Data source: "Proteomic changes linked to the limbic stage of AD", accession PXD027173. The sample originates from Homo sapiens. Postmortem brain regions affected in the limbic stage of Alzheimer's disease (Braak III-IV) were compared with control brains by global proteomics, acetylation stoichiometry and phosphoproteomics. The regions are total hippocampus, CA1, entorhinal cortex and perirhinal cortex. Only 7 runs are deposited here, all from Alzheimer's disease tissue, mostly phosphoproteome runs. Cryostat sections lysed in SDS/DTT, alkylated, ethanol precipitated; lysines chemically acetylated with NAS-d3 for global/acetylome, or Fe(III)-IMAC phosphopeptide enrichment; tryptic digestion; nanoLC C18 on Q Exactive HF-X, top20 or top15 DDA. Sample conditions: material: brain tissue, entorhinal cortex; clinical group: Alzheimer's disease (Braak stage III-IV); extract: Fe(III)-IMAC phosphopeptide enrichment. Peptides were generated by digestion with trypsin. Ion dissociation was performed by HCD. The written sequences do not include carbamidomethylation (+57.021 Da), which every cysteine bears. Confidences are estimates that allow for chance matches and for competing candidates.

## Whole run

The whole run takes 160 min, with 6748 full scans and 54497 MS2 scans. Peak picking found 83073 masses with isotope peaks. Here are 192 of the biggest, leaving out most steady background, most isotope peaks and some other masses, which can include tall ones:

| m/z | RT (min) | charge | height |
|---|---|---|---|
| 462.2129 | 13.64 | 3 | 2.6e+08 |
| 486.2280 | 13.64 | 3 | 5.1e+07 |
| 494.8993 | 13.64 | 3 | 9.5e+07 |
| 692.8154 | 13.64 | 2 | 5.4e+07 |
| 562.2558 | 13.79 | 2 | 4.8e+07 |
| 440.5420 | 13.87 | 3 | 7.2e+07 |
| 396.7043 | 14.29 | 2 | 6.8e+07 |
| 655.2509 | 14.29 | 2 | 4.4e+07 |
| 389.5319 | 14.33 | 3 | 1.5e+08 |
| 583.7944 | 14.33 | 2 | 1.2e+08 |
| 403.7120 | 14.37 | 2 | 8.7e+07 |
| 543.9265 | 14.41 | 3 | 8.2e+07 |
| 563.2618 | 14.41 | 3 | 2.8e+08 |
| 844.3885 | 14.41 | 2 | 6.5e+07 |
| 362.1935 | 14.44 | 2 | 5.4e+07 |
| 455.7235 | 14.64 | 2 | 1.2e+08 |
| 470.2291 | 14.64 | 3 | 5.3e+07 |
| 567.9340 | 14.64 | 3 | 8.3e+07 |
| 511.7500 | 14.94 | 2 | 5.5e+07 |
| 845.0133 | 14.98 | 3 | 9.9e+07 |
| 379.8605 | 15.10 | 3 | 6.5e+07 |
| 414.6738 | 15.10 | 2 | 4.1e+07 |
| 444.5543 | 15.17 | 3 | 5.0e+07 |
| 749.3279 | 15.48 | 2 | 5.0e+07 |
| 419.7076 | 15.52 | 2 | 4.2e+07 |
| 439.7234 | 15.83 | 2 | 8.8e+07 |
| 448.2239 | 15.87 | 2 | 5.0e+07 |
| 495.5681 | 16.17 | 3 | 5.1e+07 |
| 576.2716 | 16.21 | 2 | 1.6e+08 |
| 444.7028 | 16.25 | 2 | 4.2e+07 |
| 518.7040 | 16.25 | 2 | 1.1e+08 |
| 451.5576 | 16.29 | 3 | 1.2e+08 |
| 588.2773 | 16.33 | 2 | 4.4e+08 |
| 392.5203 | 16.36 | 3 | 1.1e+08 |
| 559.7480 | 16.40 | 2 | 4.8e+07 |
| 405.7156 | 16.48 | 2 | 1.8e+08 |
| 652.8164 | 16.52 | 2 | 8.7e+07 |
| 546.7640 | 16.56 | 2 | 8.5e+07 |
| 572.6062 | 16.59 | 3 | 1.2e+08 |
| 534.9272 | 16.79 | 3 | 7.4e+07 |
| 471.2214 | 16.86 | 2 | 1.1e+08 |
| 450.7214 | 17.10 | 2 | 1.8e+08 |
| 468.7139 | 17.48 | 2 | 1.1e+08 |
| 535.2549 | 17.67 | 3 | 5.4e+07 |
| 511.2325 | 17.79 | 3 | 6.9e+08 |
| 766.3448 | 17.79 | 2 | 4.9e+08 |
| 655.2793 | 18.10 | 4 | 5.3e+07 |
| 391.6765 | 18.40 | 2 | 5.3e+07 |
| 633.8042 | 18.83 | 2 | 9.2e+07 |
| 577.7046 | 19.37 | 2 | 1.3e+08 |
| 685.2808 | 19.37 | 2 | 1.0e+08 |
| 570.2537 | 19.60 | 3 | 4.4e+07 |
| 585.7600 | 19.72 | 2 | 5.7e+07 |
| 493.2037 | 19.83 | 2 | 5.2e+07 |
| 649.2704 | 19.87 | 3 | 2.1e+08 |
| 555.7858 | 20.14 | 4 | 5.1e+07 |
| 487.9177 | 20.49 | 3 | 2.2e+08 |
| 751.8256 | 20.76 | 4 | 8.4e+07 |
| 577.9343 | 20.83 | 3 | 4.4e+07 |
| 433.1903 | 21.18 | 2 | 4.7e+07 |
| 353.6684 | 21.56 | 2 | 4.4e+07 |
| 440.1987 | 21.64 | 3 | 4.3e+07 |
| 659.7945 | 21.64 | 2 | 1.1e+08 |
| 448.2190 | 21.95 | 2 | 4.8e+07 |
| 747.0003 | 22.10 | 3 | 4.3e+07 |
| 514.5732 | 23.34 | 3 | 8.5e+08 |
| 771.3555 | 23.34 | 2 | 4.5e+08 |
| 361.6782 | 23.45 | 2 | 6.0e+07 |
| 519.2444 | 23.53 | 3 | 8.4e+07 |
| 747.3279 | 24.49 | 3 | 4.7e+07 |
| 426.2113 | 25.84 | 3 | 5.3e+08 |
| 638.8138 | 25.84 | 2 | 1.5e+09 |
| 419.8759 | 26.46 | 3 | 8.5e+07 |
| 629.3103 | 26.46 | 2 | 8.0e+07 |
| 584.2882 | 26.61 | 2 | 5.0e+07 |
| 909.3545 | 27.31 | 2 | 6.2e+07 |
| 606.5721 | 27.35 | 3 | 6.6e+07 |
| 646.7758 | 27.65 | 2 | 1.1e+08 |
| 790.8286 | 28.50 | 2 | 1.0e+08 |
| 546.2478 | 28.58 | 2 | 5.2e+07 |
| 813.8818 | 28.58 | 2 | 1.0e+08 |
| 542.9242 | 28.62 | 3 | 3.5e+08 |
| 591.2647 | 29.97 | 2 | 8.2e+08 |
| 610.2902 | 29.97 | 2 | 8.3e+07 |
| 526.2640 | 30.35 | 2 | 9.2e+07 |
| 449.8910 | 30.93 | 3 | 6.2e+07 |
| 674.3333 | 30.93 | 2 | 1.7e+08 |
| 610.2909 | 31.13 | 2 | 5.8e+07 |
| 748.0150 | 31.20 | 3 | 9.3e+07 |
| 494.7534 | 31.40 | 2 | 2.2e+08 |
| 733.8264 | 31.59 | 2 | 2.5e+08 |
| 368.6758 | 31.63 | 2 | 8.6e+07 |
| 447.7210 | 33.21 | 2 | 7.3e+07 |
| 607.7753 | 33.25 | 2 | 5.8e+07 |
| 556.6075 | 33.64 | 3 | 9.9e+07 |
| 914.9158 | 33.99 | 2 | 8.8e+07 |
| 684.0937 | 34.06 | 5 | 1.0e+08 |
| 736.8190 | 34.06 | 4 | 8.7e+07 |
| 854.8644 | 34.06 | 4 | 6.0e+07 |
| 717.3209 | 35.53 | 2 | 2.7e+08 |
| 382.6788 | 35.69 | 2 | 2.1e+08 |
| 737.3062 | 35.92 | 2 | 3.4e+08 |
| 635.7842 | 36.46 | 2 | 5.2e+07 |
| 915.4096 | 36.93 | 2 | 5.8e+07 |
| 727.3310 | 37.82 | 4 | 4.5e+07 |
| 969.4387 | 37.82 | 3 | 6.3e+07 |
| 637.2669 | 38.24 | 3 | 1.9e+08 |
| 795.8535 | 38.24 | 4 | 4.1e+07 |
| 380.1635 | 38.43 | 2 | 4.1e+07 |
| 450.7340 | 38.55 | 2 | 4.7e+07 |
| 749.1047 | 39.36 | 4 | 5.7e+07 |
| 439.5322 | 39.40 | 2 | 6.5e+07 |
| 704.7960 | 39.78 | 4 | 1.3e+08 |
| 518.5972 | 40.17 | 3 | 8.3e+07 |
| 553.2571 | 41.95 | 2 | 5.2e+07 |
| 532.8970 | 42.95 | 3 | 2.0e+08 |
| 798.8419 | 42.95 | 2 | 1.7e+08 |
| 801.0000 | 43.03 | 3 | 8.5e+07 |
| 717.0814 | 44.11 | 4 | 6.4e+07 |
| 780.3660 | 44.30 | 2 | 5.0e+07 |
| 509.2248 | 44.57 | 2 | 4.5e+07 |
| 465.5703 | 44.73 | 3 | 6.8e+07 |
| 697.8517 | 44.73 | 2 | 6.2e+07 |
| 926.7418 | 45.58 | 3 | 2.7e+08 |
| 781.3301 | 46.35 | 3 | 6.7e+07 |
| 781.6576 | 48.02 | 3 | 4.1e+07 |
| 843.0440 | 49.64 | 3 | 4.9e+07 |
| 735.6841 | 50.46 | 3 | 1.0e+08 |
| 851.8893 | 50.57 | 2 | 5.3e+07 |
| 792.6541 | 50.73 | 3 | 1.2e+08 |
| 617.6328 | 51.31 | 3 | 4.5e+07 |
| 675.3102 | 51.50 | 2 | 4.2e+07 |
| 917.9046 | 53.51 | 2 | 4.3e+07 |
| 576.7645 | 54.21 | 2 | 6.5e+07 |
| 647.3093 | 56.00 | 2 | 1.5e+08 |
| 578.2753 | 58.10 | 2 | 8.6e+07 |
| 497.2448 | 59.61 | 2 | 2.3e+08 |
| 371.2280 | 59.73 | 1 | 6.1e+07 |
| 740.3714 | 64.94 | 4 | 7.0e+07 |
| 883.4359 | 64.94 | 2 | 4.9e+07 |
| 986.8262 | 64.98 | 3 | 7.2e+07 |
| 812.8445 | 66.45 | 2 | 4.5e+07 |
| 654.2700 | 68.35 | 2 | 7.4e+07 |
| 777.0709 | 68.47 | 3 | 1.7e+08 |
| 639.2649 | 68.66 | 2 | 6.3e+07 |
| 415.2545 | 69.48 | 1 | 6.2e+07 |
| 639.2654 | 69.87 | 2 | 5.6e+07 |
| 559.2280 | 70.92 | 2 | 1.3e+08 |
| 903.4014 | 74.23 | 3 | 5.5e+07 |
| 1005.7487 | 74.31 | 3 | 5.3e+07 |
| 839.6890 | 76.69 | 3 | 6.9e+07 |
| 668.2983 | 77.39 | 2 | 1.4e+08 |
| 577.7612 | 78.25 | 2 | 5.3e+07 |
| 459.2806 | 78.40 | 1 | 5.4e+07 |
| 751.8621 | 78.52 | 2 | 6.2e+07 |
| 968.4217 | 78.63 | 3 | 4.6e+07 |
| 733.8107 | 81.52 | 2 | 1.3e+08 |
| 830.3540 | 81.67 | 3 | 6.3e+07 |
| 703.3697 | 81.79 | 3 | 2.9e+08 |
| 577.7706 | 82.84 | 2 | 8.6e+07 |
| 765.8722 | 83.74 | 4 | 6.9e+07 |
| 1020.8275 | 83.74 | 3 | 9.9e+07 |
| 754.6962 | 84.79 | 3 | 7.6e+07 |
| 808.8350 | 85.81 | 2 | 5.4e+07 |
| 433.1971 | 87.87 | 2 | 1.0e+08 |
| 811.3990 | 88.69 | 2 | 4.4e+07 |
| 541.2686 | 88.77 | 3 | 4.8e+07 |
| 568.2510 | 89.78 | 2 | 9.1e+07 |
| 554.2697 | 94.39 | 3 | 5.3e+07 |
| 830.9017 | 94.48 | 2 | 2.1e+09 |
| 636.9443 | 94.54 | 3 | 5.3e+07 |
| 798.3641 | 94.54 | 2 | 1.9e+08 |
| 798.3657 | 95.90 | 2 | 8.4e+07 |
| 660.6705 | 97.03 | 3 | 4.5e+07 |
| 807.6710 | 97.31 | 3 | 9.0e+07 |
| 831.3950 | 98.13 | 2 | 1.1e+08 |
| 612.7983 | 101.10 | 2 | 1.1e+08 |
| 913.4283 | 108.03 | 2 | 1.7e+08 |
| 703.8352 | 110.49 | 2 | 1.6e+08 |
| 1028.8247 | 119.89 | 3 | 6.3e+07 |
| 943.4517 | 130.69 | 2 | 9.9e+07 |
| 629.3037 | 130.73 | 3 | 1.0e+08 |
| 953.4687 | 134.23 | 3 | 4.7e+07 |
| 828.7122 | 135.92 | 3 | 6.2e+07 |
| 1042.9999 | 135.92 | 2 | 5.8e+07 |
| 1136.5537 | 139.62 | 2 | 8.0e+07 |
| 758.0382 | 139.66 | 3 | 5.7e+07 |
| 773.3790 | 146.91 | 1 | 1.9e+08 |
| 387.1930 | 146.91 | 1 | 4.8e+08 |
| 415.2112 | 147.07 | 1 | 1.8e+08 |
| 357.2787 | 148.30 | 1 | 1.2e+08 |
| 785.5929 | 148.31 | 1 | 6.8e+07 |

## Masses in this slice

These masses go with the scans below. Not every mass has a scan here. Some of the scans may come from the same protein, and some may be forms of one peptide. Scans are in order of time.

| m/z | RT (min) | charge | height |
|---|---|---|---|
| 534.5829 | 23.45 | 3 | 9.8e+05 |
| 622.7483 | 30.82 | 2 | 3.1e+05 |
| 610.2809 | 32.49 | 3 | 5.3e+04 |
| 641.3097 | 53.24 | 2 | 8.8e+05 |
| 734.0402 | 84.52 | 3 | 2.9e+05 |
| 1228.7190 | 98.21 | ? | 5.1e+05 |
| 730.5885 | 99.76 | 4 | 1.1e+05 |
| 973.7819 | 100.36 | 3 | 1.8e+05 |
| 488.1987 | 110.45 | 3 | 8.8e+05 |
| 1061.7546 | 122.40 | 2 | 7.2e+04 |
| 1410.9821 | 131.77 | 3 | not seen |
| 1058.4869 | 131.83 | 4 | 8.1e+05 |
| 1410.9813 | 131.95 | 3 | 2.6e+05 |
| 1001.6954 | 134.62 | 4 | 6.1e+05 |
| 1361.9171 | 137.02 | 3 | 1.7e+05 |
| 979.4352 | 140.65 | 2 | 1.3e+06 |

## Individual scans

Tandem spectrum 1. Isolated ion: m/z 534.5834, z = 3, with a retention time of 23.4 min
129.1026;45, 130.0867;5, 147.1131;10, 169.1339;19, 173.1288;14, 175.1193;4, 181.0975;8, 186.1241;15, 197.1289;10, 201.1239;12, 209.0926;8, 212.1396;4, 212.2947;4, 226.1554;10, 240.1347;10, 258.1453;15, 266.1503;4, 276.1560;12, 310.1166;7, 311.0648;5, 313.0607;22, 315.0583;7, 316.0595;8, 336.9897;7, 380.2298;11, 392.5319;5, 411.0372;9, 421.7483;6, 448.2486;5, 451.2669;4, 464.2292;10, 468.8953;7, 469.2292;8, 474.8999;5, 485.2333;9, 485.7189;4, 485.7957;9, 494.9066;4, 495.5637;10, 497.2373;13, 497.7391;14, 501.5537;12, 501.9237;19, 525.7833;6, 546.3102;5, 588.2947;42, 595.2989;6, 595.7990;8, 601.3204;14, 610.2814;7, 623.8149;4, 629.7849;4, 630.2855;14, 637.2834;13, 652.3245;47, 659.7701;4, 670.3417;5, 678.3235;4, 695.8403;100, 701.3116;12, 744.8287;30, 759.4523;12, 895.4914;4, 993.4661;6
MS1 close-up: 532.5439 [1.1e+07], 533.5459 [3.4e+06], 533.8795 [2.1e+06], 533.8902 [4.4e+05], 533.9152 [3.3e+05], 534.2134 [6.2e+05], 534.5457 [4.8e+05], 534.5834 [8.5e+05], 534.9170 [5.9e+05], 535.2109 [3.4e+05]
Explained peaks: a2 173.1288 | y1 175.1193 | b2 201.1239 | b3-18 240.1347 | b3 258.1453 | prec-98^3 501.9237 | y9-98^2 588.2947 | y10-98^2 623.8149 | y9^2 637.2834 | y11-98^2 652.3245 | y12-98^2 695.8403 | y11^2 701.3116 | y12^2 744.8287
Suggested sequence: ISGAPEKYES(+79.97)ERR (prob. 0.90)
From: Myelin-associated glycoprotein (MAG, P20916)

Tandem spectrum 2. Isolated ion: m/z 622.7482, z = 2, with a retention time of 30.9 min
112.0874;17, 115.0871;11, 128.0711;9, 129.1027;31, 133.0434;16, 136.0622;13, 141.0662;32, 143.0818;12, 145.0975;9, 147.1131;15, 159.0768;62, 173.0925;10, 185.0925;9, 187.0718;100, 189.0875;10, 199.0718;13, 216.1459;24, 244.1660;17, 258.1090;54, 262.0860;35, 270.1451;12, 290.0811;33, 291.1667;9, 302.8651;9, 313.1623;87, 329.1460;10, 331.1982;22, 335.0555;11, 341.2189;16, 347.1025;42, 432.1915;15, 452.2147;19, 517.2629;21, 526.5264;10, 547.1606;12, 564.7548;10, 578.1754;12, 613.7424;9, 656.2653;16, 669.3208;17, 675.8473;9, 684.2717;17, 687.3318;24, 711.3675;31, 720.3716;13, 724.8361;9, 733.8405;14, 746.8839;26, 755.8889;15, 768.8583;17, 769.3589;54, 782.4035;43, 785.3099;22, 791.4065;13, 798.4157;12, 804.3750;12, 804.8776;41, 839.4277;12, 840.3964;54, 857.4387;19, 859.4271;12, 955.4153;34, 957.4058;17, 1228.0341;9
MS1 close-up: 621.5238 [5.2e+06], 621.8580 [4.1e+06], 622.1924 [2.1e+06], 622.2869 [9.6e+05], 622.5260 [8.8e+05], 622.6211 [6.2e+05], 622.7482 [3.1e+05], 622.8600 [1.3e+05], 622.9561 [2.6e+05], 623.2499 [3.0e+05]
Explained peaks: y1-18 129.1027 | a1 133.0434 | y1 147.1131 | a2 262.0860 | b2 290.0811 | y3 291.1667 | b3 347.1025 | y5 517.2629 | prec-18^2 613.7424 | y7-98 687.3318 | y7 785.3099 | y9-98 857.4387 | y9 955.4153
Suggested sequence: CEGITS(+79.97)PEGSK (prob. 0.90); alternatively CEGIT(+79.97)SPEGSK (prob. 0.10)
Localization is not certain.
From: Protein phosphatase methylesterase 1 (PPME1, Q9Y570)

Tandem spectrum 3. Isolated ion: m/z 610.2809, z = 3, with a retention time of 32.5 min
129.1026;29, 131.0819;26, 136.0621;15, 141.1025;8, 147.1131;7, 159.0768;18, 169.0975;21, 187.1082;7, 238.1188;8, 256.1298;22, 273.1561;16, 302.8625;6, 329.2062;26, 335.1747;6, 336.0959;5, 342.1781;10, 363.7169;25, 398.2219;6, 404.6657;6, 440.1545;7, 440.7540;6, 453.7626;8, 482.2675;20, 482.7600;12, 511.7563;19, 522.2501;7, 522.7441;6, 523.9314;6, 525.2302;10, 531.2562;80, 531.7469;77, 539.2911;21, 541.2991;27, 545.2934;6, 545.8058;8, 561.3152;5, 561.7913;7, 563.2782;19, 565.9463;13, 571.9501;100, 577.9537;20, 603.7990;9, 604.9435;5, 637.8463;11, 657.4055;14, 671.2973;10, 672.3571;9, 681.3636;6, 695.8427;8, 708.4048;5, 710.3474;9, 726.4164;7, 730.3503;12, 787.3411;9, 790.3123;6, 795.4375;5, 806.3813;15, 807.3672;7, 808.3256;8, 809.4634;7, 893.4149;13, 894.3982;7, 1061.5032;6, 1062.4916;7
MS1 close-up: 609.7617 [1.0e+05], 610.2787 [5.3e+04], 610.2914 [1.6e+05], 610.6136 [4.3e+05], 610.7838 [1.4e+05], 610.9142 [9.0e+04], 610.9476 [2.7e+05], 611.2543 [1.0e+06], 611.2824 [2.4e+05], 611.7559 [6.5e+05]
Explained peaks: none
Suggested sequence: no reliable match

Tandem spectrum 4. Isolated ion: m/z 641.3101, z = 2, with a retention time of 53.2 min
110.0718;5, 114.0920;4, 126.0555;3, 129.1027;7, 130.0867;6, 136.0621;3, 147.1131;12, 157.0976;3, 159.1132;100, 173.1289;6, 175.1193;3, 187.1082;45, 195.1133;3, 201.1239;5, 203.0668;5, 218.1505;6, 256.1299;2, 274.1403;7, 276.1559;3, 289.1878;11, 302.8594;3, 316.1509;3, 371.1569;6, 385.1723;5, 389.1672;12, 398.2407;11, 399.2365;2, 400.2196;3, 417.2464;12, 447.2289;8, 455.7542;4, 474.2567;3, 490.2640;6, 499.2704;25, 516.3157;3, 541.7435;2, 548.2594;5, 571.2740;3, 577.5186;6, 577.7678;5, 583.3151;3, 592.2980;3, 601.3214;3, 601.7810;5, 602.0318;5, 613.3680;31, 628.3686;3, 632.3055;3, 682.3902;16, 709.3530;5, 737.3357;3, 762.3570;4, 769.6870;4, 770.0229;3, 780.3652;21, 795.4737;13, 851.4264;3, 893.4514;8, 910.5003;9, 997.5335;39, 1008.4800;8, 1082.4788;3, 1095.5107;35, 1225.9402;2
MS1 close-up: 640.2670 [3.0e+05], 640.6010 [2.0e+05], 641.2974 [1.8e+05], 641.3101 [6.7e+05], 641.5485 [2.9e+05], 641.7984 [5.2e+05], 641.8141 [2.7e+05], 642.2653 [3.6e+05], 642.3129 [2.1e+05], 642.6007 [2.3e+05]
Explained peaks: y1-18 129.1027 | y1-17 130.0867 | y1 147.1131 | a2 159.1132 | b2 187.1082 | y2-17 201.1239 | SD internal 203.0668 | y2 218.1505 | b3-18 256.1299 | b3 274.1403 | y3 289.1878 | SDI internal 316.1509 | b4-18 371.1569 | b4 389.1672 | y8-98^2 398.2407 | y4-18 399.2365 | y4-17 400.2196 | y4 417.2464 | y8^2 447.2289 | y9-98^2 455.7542 | y10-98^2 499.2704 | y5 516.3157 | y10^2 548.2594 | b6-98 571.2740 | y6 613.3680 | prec-18^2 632.3055 | y7-98 682.3902 | y7-18 762.3570 | y7 780.3652 | y8-98 795.4737 | y8 893.4514 | y9-98 910.5003 | y10-98 997.5335 | y9 1008.4800 | y10 1095.5107
Suggested sequence: SVSDIS(+79.97)PVQAAK (prob. 0.99)
From: Isoform 4 of Kinesin-like protein KIF2A (KIF2A, O00139-4) (or a close relative)

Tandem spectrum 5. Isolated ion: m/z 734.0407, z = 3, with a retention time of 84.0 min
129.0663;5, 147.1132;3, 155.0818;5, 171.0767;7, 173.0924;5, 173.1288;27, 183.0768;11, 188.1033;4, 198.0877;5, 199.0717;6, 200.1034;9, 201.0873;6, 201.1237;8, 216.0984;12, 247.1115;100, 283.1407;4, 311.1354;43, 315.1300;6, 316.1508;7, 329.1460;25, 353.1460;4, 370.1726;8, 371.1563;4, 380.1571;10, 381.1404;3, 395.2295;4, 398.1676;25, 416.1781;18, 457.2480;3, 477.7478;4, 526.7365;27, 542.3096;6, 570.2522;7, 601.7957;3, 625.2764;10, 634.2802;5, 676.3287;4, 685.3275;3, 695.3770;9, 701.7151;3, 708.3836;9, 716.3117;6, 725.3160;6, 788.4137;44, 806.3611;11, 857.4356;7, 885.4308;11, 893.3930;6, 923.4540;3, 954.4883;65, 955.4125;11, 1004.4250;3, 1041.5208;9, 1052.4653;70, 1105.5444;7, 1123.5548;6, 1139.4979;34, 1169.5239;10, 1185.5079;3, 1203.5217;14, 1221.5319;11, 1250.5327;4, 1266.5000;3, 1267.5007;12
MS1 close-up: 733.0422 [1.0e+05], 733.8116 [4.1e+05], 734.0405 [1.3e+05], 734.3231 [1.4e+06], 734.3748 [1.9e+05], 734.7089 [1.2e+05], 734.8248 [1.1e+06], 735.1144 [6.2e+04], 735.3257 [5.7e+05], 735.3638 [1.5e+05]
Explained peaks: y1 147.1132 | y10^2 601.7957 | y9 1105.5444
Suggested sequence: RLPEGISASSPVAEEHS(+79.97)LIK (prob. 0.50); alternatively RLPEGISASS(+79.97)PVAEEHSLIK (prob. 0.05); alternatively other (prob. 0.45)
Localization is not certain.
From: Isoform 10 of Dystrobrevin alpha (DTNA, Q9Y4J8-10), if the peptide is right

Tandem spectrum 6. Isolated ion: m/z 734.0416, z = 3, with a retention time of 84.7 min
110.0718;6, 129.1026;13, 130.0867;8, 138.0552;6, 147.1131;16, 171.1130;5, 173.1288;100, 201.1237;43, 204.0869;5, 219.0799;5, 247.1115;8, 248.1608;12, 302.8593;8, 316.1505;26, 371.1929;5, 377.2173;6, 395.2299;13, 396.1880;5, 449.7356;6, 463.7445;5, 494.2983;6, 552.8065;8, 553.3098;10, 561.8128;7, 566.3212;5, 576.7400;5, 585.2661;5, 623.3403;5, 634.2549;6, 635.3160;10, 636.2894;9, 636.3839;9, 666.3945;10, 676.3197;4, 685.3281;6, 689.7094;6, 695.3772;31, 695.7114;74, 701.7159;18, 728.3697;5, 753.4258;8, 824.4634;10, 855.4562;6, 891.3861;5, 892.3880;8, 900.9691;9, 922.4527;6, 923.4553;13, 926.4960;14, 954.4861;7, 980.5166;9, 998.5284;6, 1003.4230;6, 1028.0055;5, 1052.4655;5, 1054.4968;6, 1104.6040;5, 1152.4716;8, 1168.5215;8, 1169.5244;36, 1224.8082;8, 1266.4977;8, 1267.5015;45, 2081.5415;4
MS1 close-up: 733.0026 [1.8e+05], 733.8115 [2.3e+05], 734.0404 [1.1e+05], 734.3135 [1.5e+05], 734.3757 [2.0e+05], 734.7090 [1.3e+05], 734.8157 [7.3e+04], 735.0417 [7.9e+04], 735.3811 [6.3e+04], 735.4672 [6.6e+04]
Explained peaks: immonium H 110.0718 | y1-18 129.1026 | y1-17 130.0867 | y1 147.1131 | b7^2 377.2173 | y10-18^2 552.8065 | b5 553.3098 | y10^2 561.8128 | b6 666.3945 | prec-17^3 728.3697 | b7 753.4258 | b8 824.4634 | y7 855.4562 | y8 926.4960 | b10-98 980.5166 | y10-18 1104.6040
Suggested sequence: RLPEGISASS(+79.97)PVAEEHSLIK (prob. 0.70); alternatively RLPEGISAS(+79.97)SPVAEEHSLIK (prob. 0.20)
Localization is not certain.
From: Isoform 10 of Dystrobrevin alpha (DTNA, Q9Y4J8-10)

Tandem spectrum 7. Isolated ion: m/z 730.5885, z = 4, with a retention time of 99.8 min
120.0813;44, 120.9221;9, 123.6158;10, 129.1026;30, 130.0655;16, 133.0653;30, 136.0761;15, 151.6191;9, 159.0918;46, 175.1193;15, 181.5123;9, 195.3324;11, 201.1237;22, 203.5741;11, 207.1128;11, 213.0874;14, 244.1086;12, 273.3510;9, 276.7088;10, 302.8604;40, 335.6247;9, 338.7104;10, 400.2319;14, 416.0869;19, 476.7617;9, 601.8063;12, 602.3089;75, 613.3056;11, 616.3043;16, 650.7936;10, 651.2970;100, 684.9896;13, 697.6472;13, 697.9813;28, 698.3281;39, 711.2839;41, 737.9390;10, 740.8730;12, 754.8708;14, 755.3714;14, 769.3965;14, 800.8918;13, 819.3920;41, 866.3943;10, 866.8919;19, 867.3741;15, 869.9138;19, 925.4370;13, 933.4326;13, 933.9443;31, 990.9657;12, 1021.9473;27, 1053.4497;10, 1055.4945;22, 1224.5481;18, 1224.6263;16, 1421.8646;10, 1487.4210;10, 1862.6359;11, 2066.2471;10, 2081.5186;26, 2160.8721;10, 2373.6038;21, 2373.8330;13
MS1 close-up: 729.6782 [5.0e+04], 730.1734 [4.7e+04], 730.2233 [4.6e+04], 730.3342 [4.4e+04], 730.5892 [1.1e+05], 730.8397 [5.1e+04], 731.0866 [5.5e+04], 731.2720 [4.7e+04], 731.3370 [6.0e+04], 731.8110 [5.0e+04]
Explained peaks: immonium W 159.0918 | y1 175.1193 | y3 400.2319 | y6-98 613.3056 | b5 616.3043 | b17^3 684.9896 | b12^2 698.3281 | y6 711.2839 | b13^2 754.8708 | b13^2+i 755.3714 | y8-98 769.3965 | b14^2 819.3920 | y8 867.3741 | b15^2 869.9138 | b16-17^2 925.4370 | b16^2 933.9443 | y9 1053.4497 | b18^2 1055.4945
Suggested sequence: PIMHHPPNQIDDLETQWGVGSS(+79.97)PQR (prob. 0.80); alternatively PIMHHPPNQIDDLETQWGVGS(+79.97)SPQR (prob. 0.10)
Localization is not certain.
From: Isoform 4 of Kinesin-like protein KIF2A (KIF2A, O00139-4) (or a close relative)

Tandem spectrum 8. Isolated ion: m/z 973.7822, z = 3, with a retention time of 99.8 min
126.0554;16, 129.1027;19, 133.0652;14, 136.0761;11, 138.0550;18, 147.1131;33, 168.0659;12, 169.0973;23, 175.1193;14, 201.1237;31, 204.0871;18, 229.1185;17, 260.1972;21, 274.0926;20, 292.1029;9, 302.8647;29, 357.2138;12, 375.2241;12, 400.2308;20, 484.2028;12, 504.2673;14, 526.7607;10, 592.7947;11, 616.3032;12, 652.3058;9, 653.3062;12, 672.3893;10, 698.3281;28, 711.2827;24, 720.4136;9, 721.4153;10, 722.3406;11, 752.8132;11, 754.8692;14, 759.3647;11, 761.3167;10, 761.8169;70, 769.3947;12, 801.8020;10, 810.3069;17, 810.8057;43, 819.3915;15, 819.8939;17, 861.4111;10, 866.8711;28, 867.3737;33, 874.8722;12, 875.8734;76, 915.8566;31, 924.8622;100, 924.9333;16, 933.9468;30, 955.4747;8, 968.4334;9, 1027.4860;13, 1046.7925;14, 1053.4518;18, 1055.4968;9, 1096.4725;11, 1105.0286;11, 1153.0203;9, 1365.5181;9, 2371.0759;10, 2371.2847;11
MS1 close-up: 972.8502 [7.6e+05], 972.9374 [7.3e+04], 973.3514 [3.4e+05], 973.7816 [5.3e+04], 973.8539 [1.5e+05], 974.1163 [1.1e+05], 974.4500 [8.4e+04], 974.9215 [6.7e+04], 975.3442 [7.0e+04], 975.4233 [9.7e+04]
Explained peaks: y1 175.1193 | y3 400.2308 | b9^2 526.7607 | y11-98^2 592.7947 | b5 616.3032 | b12^2 698.3281 | y6 711.2827 | b13^2 754.8692 | y8-98 769.3947 | b14^2 819.3915 | b14^2+i 819.8939 | y8 867.3737 | b16-18^2 924.9333 | b16^2 933.9468 | y9-98 955.4747 | y9 1053.4518 | b18^2 1055.4968 | b19^2 1105.0286
Suggested sequence: PIMHHPPNQIDDLETQWGVGSS(+79.97)PQR (prob. 0.80); alternatively PIMHHPPNQIDDLETQWGVGS(+79.97)SPQR (prob. 0.10)
Localization is not certain.
From: Isoform 4 of Kinesin-like protein KIF2A (KIF2A, O00139-4) (or a close relative)

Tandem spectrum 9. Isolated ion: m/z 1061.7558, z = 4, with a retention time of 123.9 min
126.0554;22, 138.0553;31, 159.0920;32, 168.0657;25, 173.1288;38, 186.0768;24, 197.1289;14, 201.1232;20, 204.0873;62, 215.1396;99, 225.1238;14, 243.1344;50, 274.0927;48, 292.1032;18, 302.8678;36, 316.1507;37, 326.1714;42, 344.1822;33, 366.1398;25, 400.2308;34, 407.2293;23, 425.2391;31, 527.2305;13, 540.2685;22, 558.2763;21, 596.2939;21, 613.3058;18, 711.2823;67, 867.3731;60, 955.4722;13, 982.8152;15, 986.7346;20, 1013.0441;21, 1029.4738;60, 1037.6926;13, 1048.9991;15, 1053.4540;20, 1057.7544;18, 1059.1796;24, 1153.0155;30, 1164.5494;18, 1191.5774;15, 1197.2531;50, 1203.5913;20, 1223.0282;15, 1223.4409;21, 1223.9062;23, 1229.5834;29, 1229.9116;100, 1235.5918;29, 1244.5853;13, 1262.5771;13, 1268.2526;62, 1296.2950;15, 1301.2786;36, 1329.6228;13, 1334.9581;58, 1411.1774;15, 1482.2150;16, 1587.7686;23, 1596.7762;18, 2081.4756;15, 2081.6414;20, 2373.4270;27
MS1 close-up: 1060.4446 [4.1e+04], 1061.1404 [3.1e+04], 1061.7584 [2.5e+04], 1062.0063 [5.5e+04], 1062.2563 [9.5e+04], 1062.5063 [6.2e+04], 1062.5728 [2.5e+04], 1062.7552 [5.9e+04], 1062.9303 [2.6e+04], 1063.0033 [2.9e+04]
Explained peaks: immonium W 159.0920 | a2 215.1396 | b2-18 225.1238 | b2 243.1344 | TVD internal 316.1507 | b3-18 326.1714 | b3 344.1822 | y3 400.2308 | b4-18 425.2391 | y9^2 527.2305 | b5-18 540.2685 | b5 558.2763 | y6-98 613.3058 | y6 711.2823 | y8 867.3731 | b10 955.4722 | y9 1053.4540 | y33^3 1229.5834 | y33^3+i 1229.9116 | y25-98^2 1411.1774
Suggested sequence: ELTVDPTAAGDVRPIMHHPPNQIDDLETQWGVGSS(+79.97)PQR (prob. 0.75); alternatively ELTVDPTAAGDVRPIMHHPPNQIDDLETQWGVGS(+79.97)SPQR (prob. 0.10)
Localization is not certain.
From: Isoform 4 of Kinesin-like protein KIF2A (KIF2A, O00139-4) (or a close relative)

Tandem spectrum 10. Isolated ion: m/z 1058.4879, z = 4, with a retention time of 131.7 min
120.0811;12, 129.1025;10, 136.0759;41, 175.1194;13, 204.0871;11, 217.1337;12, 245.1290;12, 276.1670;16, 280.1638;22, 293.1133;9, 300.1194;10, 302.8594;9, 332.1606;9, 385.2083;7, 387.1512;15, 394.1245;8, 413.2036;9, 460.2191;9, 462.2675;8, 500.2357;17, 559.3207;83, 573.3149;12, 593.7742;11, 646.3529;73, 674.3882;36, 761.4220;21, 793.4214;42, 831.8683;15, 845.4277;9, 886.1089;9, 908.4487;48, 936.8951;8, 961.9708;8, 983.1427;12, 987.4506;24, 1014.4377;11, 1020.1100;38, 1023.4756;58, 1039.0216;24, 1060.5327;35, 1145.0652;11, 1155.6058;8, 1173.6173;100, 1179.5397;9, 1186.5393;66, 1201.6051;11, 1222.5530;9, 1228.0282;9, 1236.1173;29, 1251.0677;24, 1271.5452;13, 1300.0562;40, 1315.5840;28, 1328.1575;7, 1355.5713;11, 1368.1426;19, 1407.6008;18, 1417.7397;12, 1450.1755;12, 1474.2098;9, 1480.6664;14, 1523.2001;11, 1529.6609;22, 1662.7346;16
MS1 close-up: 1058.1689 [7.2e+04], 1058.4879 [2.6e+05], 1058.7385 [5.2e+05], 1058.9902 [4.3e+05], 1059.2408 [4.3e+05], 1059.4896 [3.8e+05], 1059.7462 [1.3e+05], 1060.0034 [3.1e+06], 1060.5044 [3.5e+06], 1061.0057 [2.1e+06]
Explained peaks: immonium F 120.0811 | immonium Y 136.0759 | y1 175.1194 | PF-28 internal 217.1337 | PF internal 245.1290 | y2 276.1670 | y5^2 280.1638 | YE internal 293.1133 | PSD internal 300.1194 | PFS internal 332.1606 | ISPS internal 385.2083 | SPSD internal 387.1512 | YDD internal 394.1245 | PSDI internal 413.2036 | PFSQ internal 460.2191 | y4 462.2675 | y5 559.3207 | y10^2 593.7742 | y6 646.3529 | b6 674.3882 | b7 761.4220 | y7 793.4214 | y14^2 831.8683 | b16^2 845.4277 | y8 908.4487 | y27^3 1020.1100 | y9 1023.4756 | b20^2 1039.0216 | b10 1060.5327 | b22^2 1145.0652 | b11-18 1155.6058 | b11 1173.6173 | y10 1186.5393 | b23^2 1201.6051 | y22-98^2 1222.5530 | y21^2 1228.0282 | b24-98^2 1236.1173 | y23-98^2 1251.0677 | y22^2 1271.5452 | y23^2 1300.0562 | y11 1315.5840 | b26-98^2 1328.1575 | y24-17^2 1355.5713 | b26-18^2 1368.1426 | y25^2 1407.6008 | b13 1417.7397 | b27-17^2 1450.1755 | b28-98^2 1474.2098 | y27-98^2 1480.6664 | b28^2 1523.2001 | y27^2 1529.6609 | y14 1662.7346
Suggested sequence: VKEFGISPSDIPFSQGSGSRPDLS(+79.97)PSYEYDDFSPSVTR (prob. 0.98)
From: Isoform 4 of Kinesin-like protein KIF2A (KIF2A, O00139-4)

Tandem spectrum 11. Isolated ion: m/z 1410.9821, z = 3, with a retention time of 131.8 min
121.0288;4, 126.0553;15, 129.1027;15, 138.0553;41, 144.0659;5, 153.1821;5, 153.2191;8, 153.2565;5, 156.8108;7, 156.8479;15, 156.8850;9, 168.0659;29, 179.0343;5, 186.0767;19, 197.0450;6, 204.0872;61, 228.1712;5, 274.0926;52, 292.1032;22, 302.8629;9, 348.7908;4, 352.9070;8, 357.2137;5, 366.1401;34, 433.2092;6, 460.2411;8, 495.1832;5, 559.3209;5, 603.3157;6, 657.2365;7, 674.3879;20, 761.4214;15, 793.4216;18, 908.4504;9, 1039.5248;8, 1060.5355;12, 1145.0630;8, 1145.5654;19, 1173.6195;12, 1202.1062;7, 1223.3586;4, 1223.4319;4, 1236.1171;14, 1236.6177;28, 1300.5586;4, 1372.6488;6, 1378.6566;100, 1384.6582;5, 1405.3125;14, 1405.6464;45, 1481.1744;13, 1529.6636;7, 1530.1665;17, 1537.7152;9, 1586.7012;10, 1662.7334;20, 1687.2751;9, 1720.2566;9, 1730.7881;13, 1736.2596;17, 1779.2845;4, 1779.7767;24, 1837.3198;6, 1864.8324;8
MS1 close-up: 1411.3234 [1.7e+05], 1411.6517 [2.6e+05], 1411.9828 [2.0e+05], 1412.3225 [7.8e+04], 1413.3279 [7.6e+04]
The same neutral mass as scan 10, in a different charge state and at about the same time. Recurring here: that scan's b10, b11, b22^2, y5, y7, y8, y14 and y27^2.
Explained peaks: b2 228.1712 | b3 357.2137 | y5 559.3209 | b6 674.3879 | b7 761.4214 | y7 793.4216 | y8 908.4504 | b10 1060.5355 | b22^2 1145.0630 | b22^2+i 1145.5654 | b11 1173.6195 | b24-98^2 1236.1171 | b24-98^2+i 1236.6177 | prec-17^3 1405.3125 | prec-17^3+i 1405.6464 | y27^2 1529.6636 | y27^2+i 1530.1665 | y14 1662.7334 | y32^2 1779.2845
Suggested sequence: VKEFGISPSDIPFSQGSGSRPDLS(+79.97)PSYEYDDFSPSVTR (prob. 0.80); alternatively other (prob. 0.20)
From: Isoform 4 of Kinesin-like protein KIF2A (KIF2A, O00139-4), if the peptide is right

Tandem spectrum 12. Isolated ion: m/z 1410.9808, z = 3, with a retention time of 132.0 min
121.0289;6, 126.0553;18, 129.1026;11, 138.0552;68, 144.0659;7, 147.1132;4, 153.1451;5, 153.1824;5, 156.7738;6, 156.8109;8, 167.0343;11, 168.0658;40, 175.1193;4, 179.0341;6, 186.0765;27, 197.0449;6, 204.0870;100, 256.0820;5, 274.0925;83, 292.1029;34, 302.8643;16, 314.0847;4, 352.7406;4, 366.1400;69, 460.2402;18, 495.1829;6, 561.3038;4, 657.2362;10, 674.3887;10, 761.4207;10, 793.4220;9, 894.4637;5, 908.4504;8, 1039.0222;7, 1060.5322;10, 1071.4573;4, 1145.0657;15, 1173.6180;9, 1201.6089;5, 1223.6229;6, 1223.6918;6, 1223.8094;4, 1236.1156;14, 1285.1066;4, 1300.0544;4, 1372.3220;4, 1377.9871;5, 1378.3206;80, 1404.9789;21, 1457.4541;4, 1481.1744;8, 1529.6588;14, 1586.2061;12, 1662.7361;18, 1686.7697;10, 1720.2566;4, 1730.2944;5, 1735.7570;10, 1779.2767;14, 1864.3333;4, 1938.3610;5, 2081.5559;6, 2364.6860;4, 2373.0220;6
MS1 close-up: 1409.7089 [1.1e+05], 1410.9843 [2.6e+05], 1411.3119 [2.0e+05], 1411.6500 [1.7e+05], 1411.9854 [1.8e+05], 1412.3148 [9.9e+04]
Same neutral mass as scan 10, at another charge and at about the same time. Recurring here: that scan's b22^2, b23^2, y1, y7, y8, y14, y23^2 and y27^2.
Explained peaks: y1 175.1193 | b5 561.3038 | b6 674.3887 | b7 761.4207 | y7 793.4220 | y8 908.4504 | b20^2 1039.0222 | b10 1060.5322 | b22^2 1145.0657 | b11 1173.6180 | b23^2 1201.6089 | b24-98^2 1236.1156 | b24^2 1285.1066 | y23^2 1300.0544 | prec-98^3 1378.3206 | prec-18^3 1404.9789 | y27^2 1529.6588 | y28^2 1586.2061 | y14 1662.7361 | y31-98^2 1686.7697 | y32-98^2 1730.2944 | y31^2 1735.7570 | y32^2 1779.2767 | y34^2 1864.3333
Suggested sequence: VKEFGISPSDIPFSQGSGSRPDLS(+79.97)PSYEYDDFSPSVTR (prob. 0.90)
From: Isoform 4 of Kinesin-like protein KIF2A (KIF2A, O00139-4)

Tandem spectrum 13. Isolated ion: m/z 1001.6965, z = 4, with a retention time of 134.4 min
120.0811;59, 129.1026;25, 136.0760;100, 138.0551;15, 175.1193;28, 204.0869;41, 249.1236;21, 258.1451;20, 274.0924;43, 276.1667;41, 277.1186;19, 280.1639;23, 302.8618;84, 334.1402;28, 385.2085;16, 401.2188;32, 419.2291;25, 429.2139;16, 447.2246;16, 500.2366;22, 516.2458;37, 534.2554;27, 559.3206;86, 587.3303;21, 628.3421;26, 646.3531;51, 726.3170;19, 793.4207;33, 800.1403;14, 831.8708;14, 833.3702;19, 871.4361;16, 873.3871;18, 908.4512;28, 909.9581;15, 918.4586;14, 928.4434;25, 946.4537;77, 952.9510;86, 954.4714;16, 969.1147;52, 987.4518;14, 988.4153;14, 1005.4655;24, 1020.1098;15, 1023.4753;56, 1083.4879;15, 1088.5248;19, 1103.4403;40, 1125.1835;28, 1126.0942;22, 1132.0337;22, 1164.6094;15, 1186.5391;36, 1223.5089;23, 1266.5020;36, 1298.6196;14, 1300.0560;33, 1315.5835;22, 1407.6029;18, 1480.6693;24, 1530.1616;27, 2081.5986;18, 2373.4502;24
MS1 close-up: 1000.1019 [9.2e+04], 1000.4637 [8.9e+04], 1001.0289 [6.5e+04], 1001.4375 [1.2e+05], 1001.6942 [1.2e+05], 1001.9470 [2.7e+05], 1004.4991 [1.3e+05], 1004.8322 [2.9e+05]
Compared with scan 12, the neutral mass is about 227.16 Da lighter. Shared peaks include scan 12's y1, y7, y8 and y23^2. Moved by the same mass: scan 12's b5 to 334.1402 (b3 here), b6 to 447.2246 (b4 here), b7 to 534.2554 (b5 here), b10 to 833.3702 (b8 here), b11 to 946.4537 (b9 here).
Explained peaks: immonium F 120.0811 | immonium Y 136.0760 | y1 175.1193 | a2 249.1236 | GIS internal 258.1451 | y2 276.1667 | b2 277.1186 | y5^2 280.1639 | b3 334.1402 | ISPS internal 385.2085 | a4 419.2291 | b4-18 429.2139 | b4 447.2246 | b5-18 516.2458 | b5 534.2554 | y5 559.3206 | y6-18 628.3421 | y6 646.3531 | y7 793.4207 | y14^2 831.8708 | b8 833.3702 | y8 908.4512 | a9 918.4586 | b9-18 928.4434 | b9 946.4537 | y9-18 1005.4655 | y27^3 1020.1098 | y9 1023.4753 | y10 1186.5391 | y23^2 1300.0560 | y11 1315.5835 | y25^2 1407.6029 | y27-98^2 1480.6693
Suggested sequence: EFGISPSDIPFSQGSGSRPDLS(+79.97)PSYEYDDFSPSVTR (prob. 0.55); alternatively EFGISPSDIPFSQGS(+79.97)GSRPDLSPSYEYDDFSPSVTR (prob. 0.20); alternatively EFGISPSDIPFSQGSGS(+79.97)RPDLSPSYEYDDFSPSVTR (prob. 0.20)
Localization is not certain.
From: Isoform 4 of Kinesin-like protein KIF2A (KIF2A, O00139-4)

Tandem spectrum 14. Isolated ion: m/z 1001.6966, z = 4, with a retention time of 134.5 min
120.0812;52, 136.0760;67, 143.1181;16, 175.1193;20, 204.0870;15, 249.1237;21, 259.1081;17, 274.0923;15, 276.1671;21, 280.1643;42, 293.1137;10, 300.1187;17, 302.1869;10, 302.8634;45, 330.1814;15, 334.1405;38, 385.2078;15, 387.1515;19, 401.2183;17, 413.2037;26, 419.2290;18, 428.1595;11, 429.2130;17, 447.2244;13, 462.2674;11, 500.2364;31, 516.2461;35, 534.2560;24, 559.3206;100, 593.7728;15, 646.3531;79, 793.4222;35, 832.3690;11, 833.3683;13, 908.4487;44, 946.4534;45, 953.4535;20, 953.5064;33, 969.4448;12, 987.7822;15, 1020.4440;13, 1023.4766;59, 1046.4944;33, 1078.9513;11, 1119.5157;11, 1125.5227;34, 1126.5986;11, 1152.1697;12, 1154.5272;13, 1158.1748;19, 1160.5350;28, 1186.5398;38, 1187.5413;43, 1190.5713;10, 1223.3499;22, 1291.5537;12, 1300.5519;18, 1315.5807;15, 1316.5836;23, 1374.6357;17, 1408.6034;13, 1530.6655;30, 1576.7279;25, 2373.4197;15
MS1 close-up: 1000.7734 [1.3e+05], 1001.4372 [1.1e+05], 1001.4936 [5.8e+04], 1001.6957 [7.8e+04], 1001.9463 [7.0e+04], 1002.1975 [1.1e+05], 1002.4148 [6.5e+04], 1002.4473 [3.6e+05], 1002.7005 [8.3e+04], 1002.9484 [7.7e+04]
Explained peaks: immonium F 120.0812 | immonium Y 136.0760 | y1 175.1193 | a2 249.1237 | b2-18 259.1081 | y2 276.1671 | y5^2 280.1643 | YE internal 293.1137 | PSD internal 300.1187 | b3 334.1405 | ISPS internal 385.2078 | SPSD internal 387.1515 | PSDI internal 413.2037 | a4 419.2290 | b4-18 429.2130 | b4 447.2244 | y4 462.2674 | b5-18 516.2461 | b5 534.2560 | y5 559.3206 | y10^2 593.7728 | y6 646.3531 | y7 793.4222 | b8 833.3683 | y8 908.4487 | b9 946.4534 | y9 1023.4766 | y10 1186.5398 | y10+i 1187.5413 | b11 1190.5713 | y11 1315.5807 | y11+i 1316.5836
Suggested sequence: EFGISPSDIPFSQGSGSRPDLS(+79.97)PSYEYDDFSPSVTR (prob. 0.40); alternatively EFGISPSDIPFSQGS(+79.97)GSRPDLSPSYEYDDFSPSVTR (prob. 0.15); alternatively EFGISPSDIPFS(+79.97)QGSGSRPDLSPSYEYDDFSPSVTR (prob. 0.15); alternatively EFGISPSDIPFSQGSGS(+79.97)RPDLSPSYEYDDFSPSVTR (prob. 0.10); alternatively other (prob. 0.20)
Localization is not certain.
From: Isoform 4 of Kinesin-like protein KIF2A (KIF2A, O00139-4), if the peptide is right

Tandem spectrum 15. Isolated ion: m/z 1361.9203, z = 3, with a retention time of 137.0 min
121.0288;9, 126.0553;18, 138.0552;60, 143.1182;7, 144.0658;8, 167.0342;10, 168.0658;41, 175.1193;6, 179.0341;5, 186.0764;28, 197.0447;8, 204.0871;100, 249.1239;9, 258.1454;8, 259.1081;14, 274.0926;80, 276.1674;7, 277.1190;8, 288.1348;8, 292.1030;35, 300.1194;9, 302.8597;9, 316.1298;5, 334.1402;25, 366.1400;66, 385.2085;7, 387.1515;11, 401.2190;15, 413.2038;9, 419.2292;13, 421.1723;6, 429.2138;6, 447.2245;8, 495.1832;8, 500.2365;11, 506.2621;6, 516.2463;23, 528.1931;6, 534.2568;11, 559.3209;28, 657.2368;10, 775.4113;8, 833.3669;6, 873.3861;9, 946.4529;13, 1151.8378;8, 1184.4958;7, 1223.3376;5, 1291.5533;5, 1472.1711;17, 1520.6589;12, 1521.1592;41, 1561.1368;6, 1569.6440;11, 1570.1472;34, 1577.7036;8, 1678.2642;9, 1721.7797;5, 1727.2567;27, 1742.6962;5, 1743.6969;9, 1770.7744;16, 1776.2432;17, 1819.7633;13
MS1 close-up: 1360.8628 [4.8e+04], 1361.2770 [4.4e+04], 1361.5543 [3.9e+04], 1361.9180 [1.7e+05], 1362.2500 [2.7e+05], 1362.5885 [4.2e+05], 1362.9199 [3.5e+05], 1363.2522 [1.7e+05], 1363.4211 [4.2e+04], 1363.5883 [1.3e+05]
Explained peaks: y1 175.1193 | a2 249.1239 | GIS internal 258.1454 | b2-18 259.1081 | y2 276.1674 | b2 277.1190 | PSD internal 300.1194 | b3-18 316.1298 | b3 334.1402 | ISPS internal 385.2085 | SPSD internal 387.1515 | PSDI internal 413.2038 | a4 419.2292 | b4-18 429.2138 | b4 447.2245 | a5 506.2621 | b5-18 516.2463 | b5 534.2568 | y5 559.3209 | y7-98 775.4113 | b8 833.3669 | y7 873.3861 | b9 946.4529 | y27-98^2 1520.6589 | y27-98^2+i 1521.1592 | y27-17^2 1561.1368 | y27^2 1569.6440 | y27^2+i 1570.1472 | y14 1742.6962 | y14+i 1743.6969
Suggested sequence: EFGISPSDIPFSQGSGSRPDLS(+79.97)PSYEYDDFS(+79.97)PSVTR (prob. 0.45); alternatively EFGISPSDIPFS(+79.97)QGSGSRPDLSPSYEYDDFS(+79.97)PSVTR (prob. 0.10); alternatively EFGISPSDIPFSQGS(+79.97)GSRPDLSPSYEYDDFS(+79.97)PSVTR (prob. 0.10); alternatively EFGISPSDIPFSQGSGS(+79.97)RPDLSPSYEYDDFS(+79.97)PSVTR (prob. 0.10); alternatively other (prob. 0.25)
Localization is not certain.
From: Isoform 4 of Kinesin-like protein KIF2A (KIF2A, O00139-4), if the peptide is right

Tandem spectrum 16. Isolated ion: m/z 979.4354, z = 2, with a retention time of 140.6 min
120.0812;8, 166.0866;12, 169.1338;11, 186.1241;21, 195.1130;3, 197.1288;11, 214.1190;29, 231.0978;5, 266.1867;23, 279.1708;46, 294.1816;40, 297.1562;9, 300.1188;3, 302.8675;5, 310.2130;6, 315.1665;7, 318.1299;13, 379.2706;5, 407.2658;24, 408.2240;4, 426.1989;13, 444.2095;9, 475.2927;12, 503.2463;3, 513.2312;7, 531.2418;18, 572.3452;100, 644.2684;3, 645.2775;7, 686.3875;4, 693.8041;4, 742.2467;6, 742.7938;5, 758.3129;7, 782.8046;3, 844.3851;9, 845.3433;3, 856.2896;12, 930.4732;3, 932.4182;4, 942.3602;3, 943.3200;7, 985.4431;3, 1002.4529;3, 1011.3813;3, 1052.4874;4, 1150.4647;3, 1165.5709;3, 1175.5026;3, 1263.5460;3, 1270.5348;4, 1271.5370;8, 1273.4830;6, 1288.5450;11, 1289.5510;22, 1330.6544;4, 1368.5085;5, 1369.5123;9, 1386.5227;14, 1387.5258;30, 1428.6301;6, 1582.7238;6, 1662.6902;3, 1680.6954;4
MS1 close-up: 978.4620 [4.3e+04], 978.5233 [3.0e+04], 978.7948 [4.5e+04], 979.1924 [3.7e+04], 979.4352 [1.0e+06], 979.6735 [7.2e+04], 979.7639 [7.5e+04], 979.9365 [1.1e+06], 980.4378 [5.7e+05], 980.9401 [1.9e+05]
Explained peaks: immonium F 120.0812 | y1 166.0866 | PV-28 internal 169.1338 | a2 186.1241 | PP internal 195.1130 | PV internal 197.1288 | b2 214.1190 | TE internal 231.0978 | y2 279.1708 | PPV internal 294.1816 | b3-18 297.1562 | TES-18 internal 300.1188 | PVL internal 310.2130 | b3 315.1665 | TES internal 318.1299 | PPVL internal 407.2658 | NPPV internal 408.2240 | b4-18 426.1989 | b4 444.2095 | y4 475.2927 | a5 503.2463 | b5-18 513.2312 | b5 531.2418 | y5 572.3452 | y6 686.3875 | b8-98 844.3851 | b8 942.3602 | b10-98 1002.4529 | b9-18 1011.3813 | b13-98 1288.5450 | b13-18 1368.5085 | b13 1386.5227
Suggested sequence: NVTESPS(+79.97)FSAGDNPPVLF (prob. 0.90)
From: Myelin-associated glycoprotein (MAG, P20916)

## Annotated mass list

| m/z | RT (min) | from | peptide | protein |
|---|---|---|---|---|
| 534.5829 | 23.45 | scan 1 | ISGAPEKYES(+79.97)ERR | MAG |
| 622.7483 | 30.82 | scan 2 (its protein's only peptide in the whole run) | CEGITS(+79.97)PEGSK (site uncertain) | PPME1 (rests on one peptide) |
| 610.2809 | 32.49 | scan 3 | no label | - |
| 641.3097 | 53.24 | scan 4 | SVSDIS(+79.97)PVQAAK | KIF2A (or a close relative) |
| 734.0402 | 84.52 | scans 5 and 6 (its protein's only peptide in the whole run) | RLPEGISASS(+79.97)PVAEEHSLIK (site uncertain) | DTNA (rests on one peptide) |
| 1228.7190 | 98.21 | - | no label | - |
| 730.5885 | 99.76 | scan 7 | PIMHHPPNQIDDLETQWGVGSS(+79.97)PQR (site uncertain) | KIF2A (or a close relative) |
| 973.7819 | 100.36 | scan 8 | PIMHHPPNQIDDLETQWGVGSS(+79.97)PQR (site uncertain) | KIF2A (or a close relative) |
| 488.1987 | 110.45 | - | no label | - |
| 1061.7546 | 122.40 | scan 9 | ELTVDPTAAGDVRPIMHHPPNQIDDLETQWGVGSS(+79.97)PQR (site uncertain) | KIF2A (or a close relative) |
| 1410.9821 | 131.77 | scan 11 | VKEFGISPSDIPFSQGSGSRPDLS(+79.97)PSYEYDDFSPSVTR (uncertain) | KIF2A, if the peptide is right |
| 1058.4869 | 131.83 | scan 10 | VKEFGISPSDIPFSQGSGSRPDLS(+79.97)PSYEYDDFSPSVTR | KIF2A |
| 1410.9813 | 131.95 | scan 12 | VKEFGISPSDIPFSQGSGSRPDLS(+79.97)PSYEYDDFSPSVTR | KIF2A |
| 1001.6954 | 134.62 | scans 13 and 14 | EFGISPSDIPFSQGSGSRPDLS(+79.97)PSYEYDDFSPSVTR (site uncertain) | KIF2A |
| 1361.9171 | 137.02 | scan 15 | EFGISPSDIPFSQGSGSRPDLS(+79.97)PSYEYDDFS(+79.97)PSVTR (only a guess) | KIF2A, if the peptide is right |
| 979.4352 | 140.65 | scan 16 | NVTESPS(+79.97)FSAGDNPPVLF | MAG |

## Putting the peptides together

- Scans 1 and 16: 2 peptides of Myelin-associated glycoprotein (MAG, P20916). These scans cover residues 541-558 and 564-576 of its 626 residues.
- Scans 4, 7, 8, 9, 10, 12 and 13: 5 peptides of Isoform 4 of Kinesin-like protein KIF2A (KIF2A, O00139-4). These scans cover residues 135-146, 550-587 and 590-627 of its 744 residues. 3 of the peptides could also come from a close relative. Scans 11, 14 and 15 may belong here too.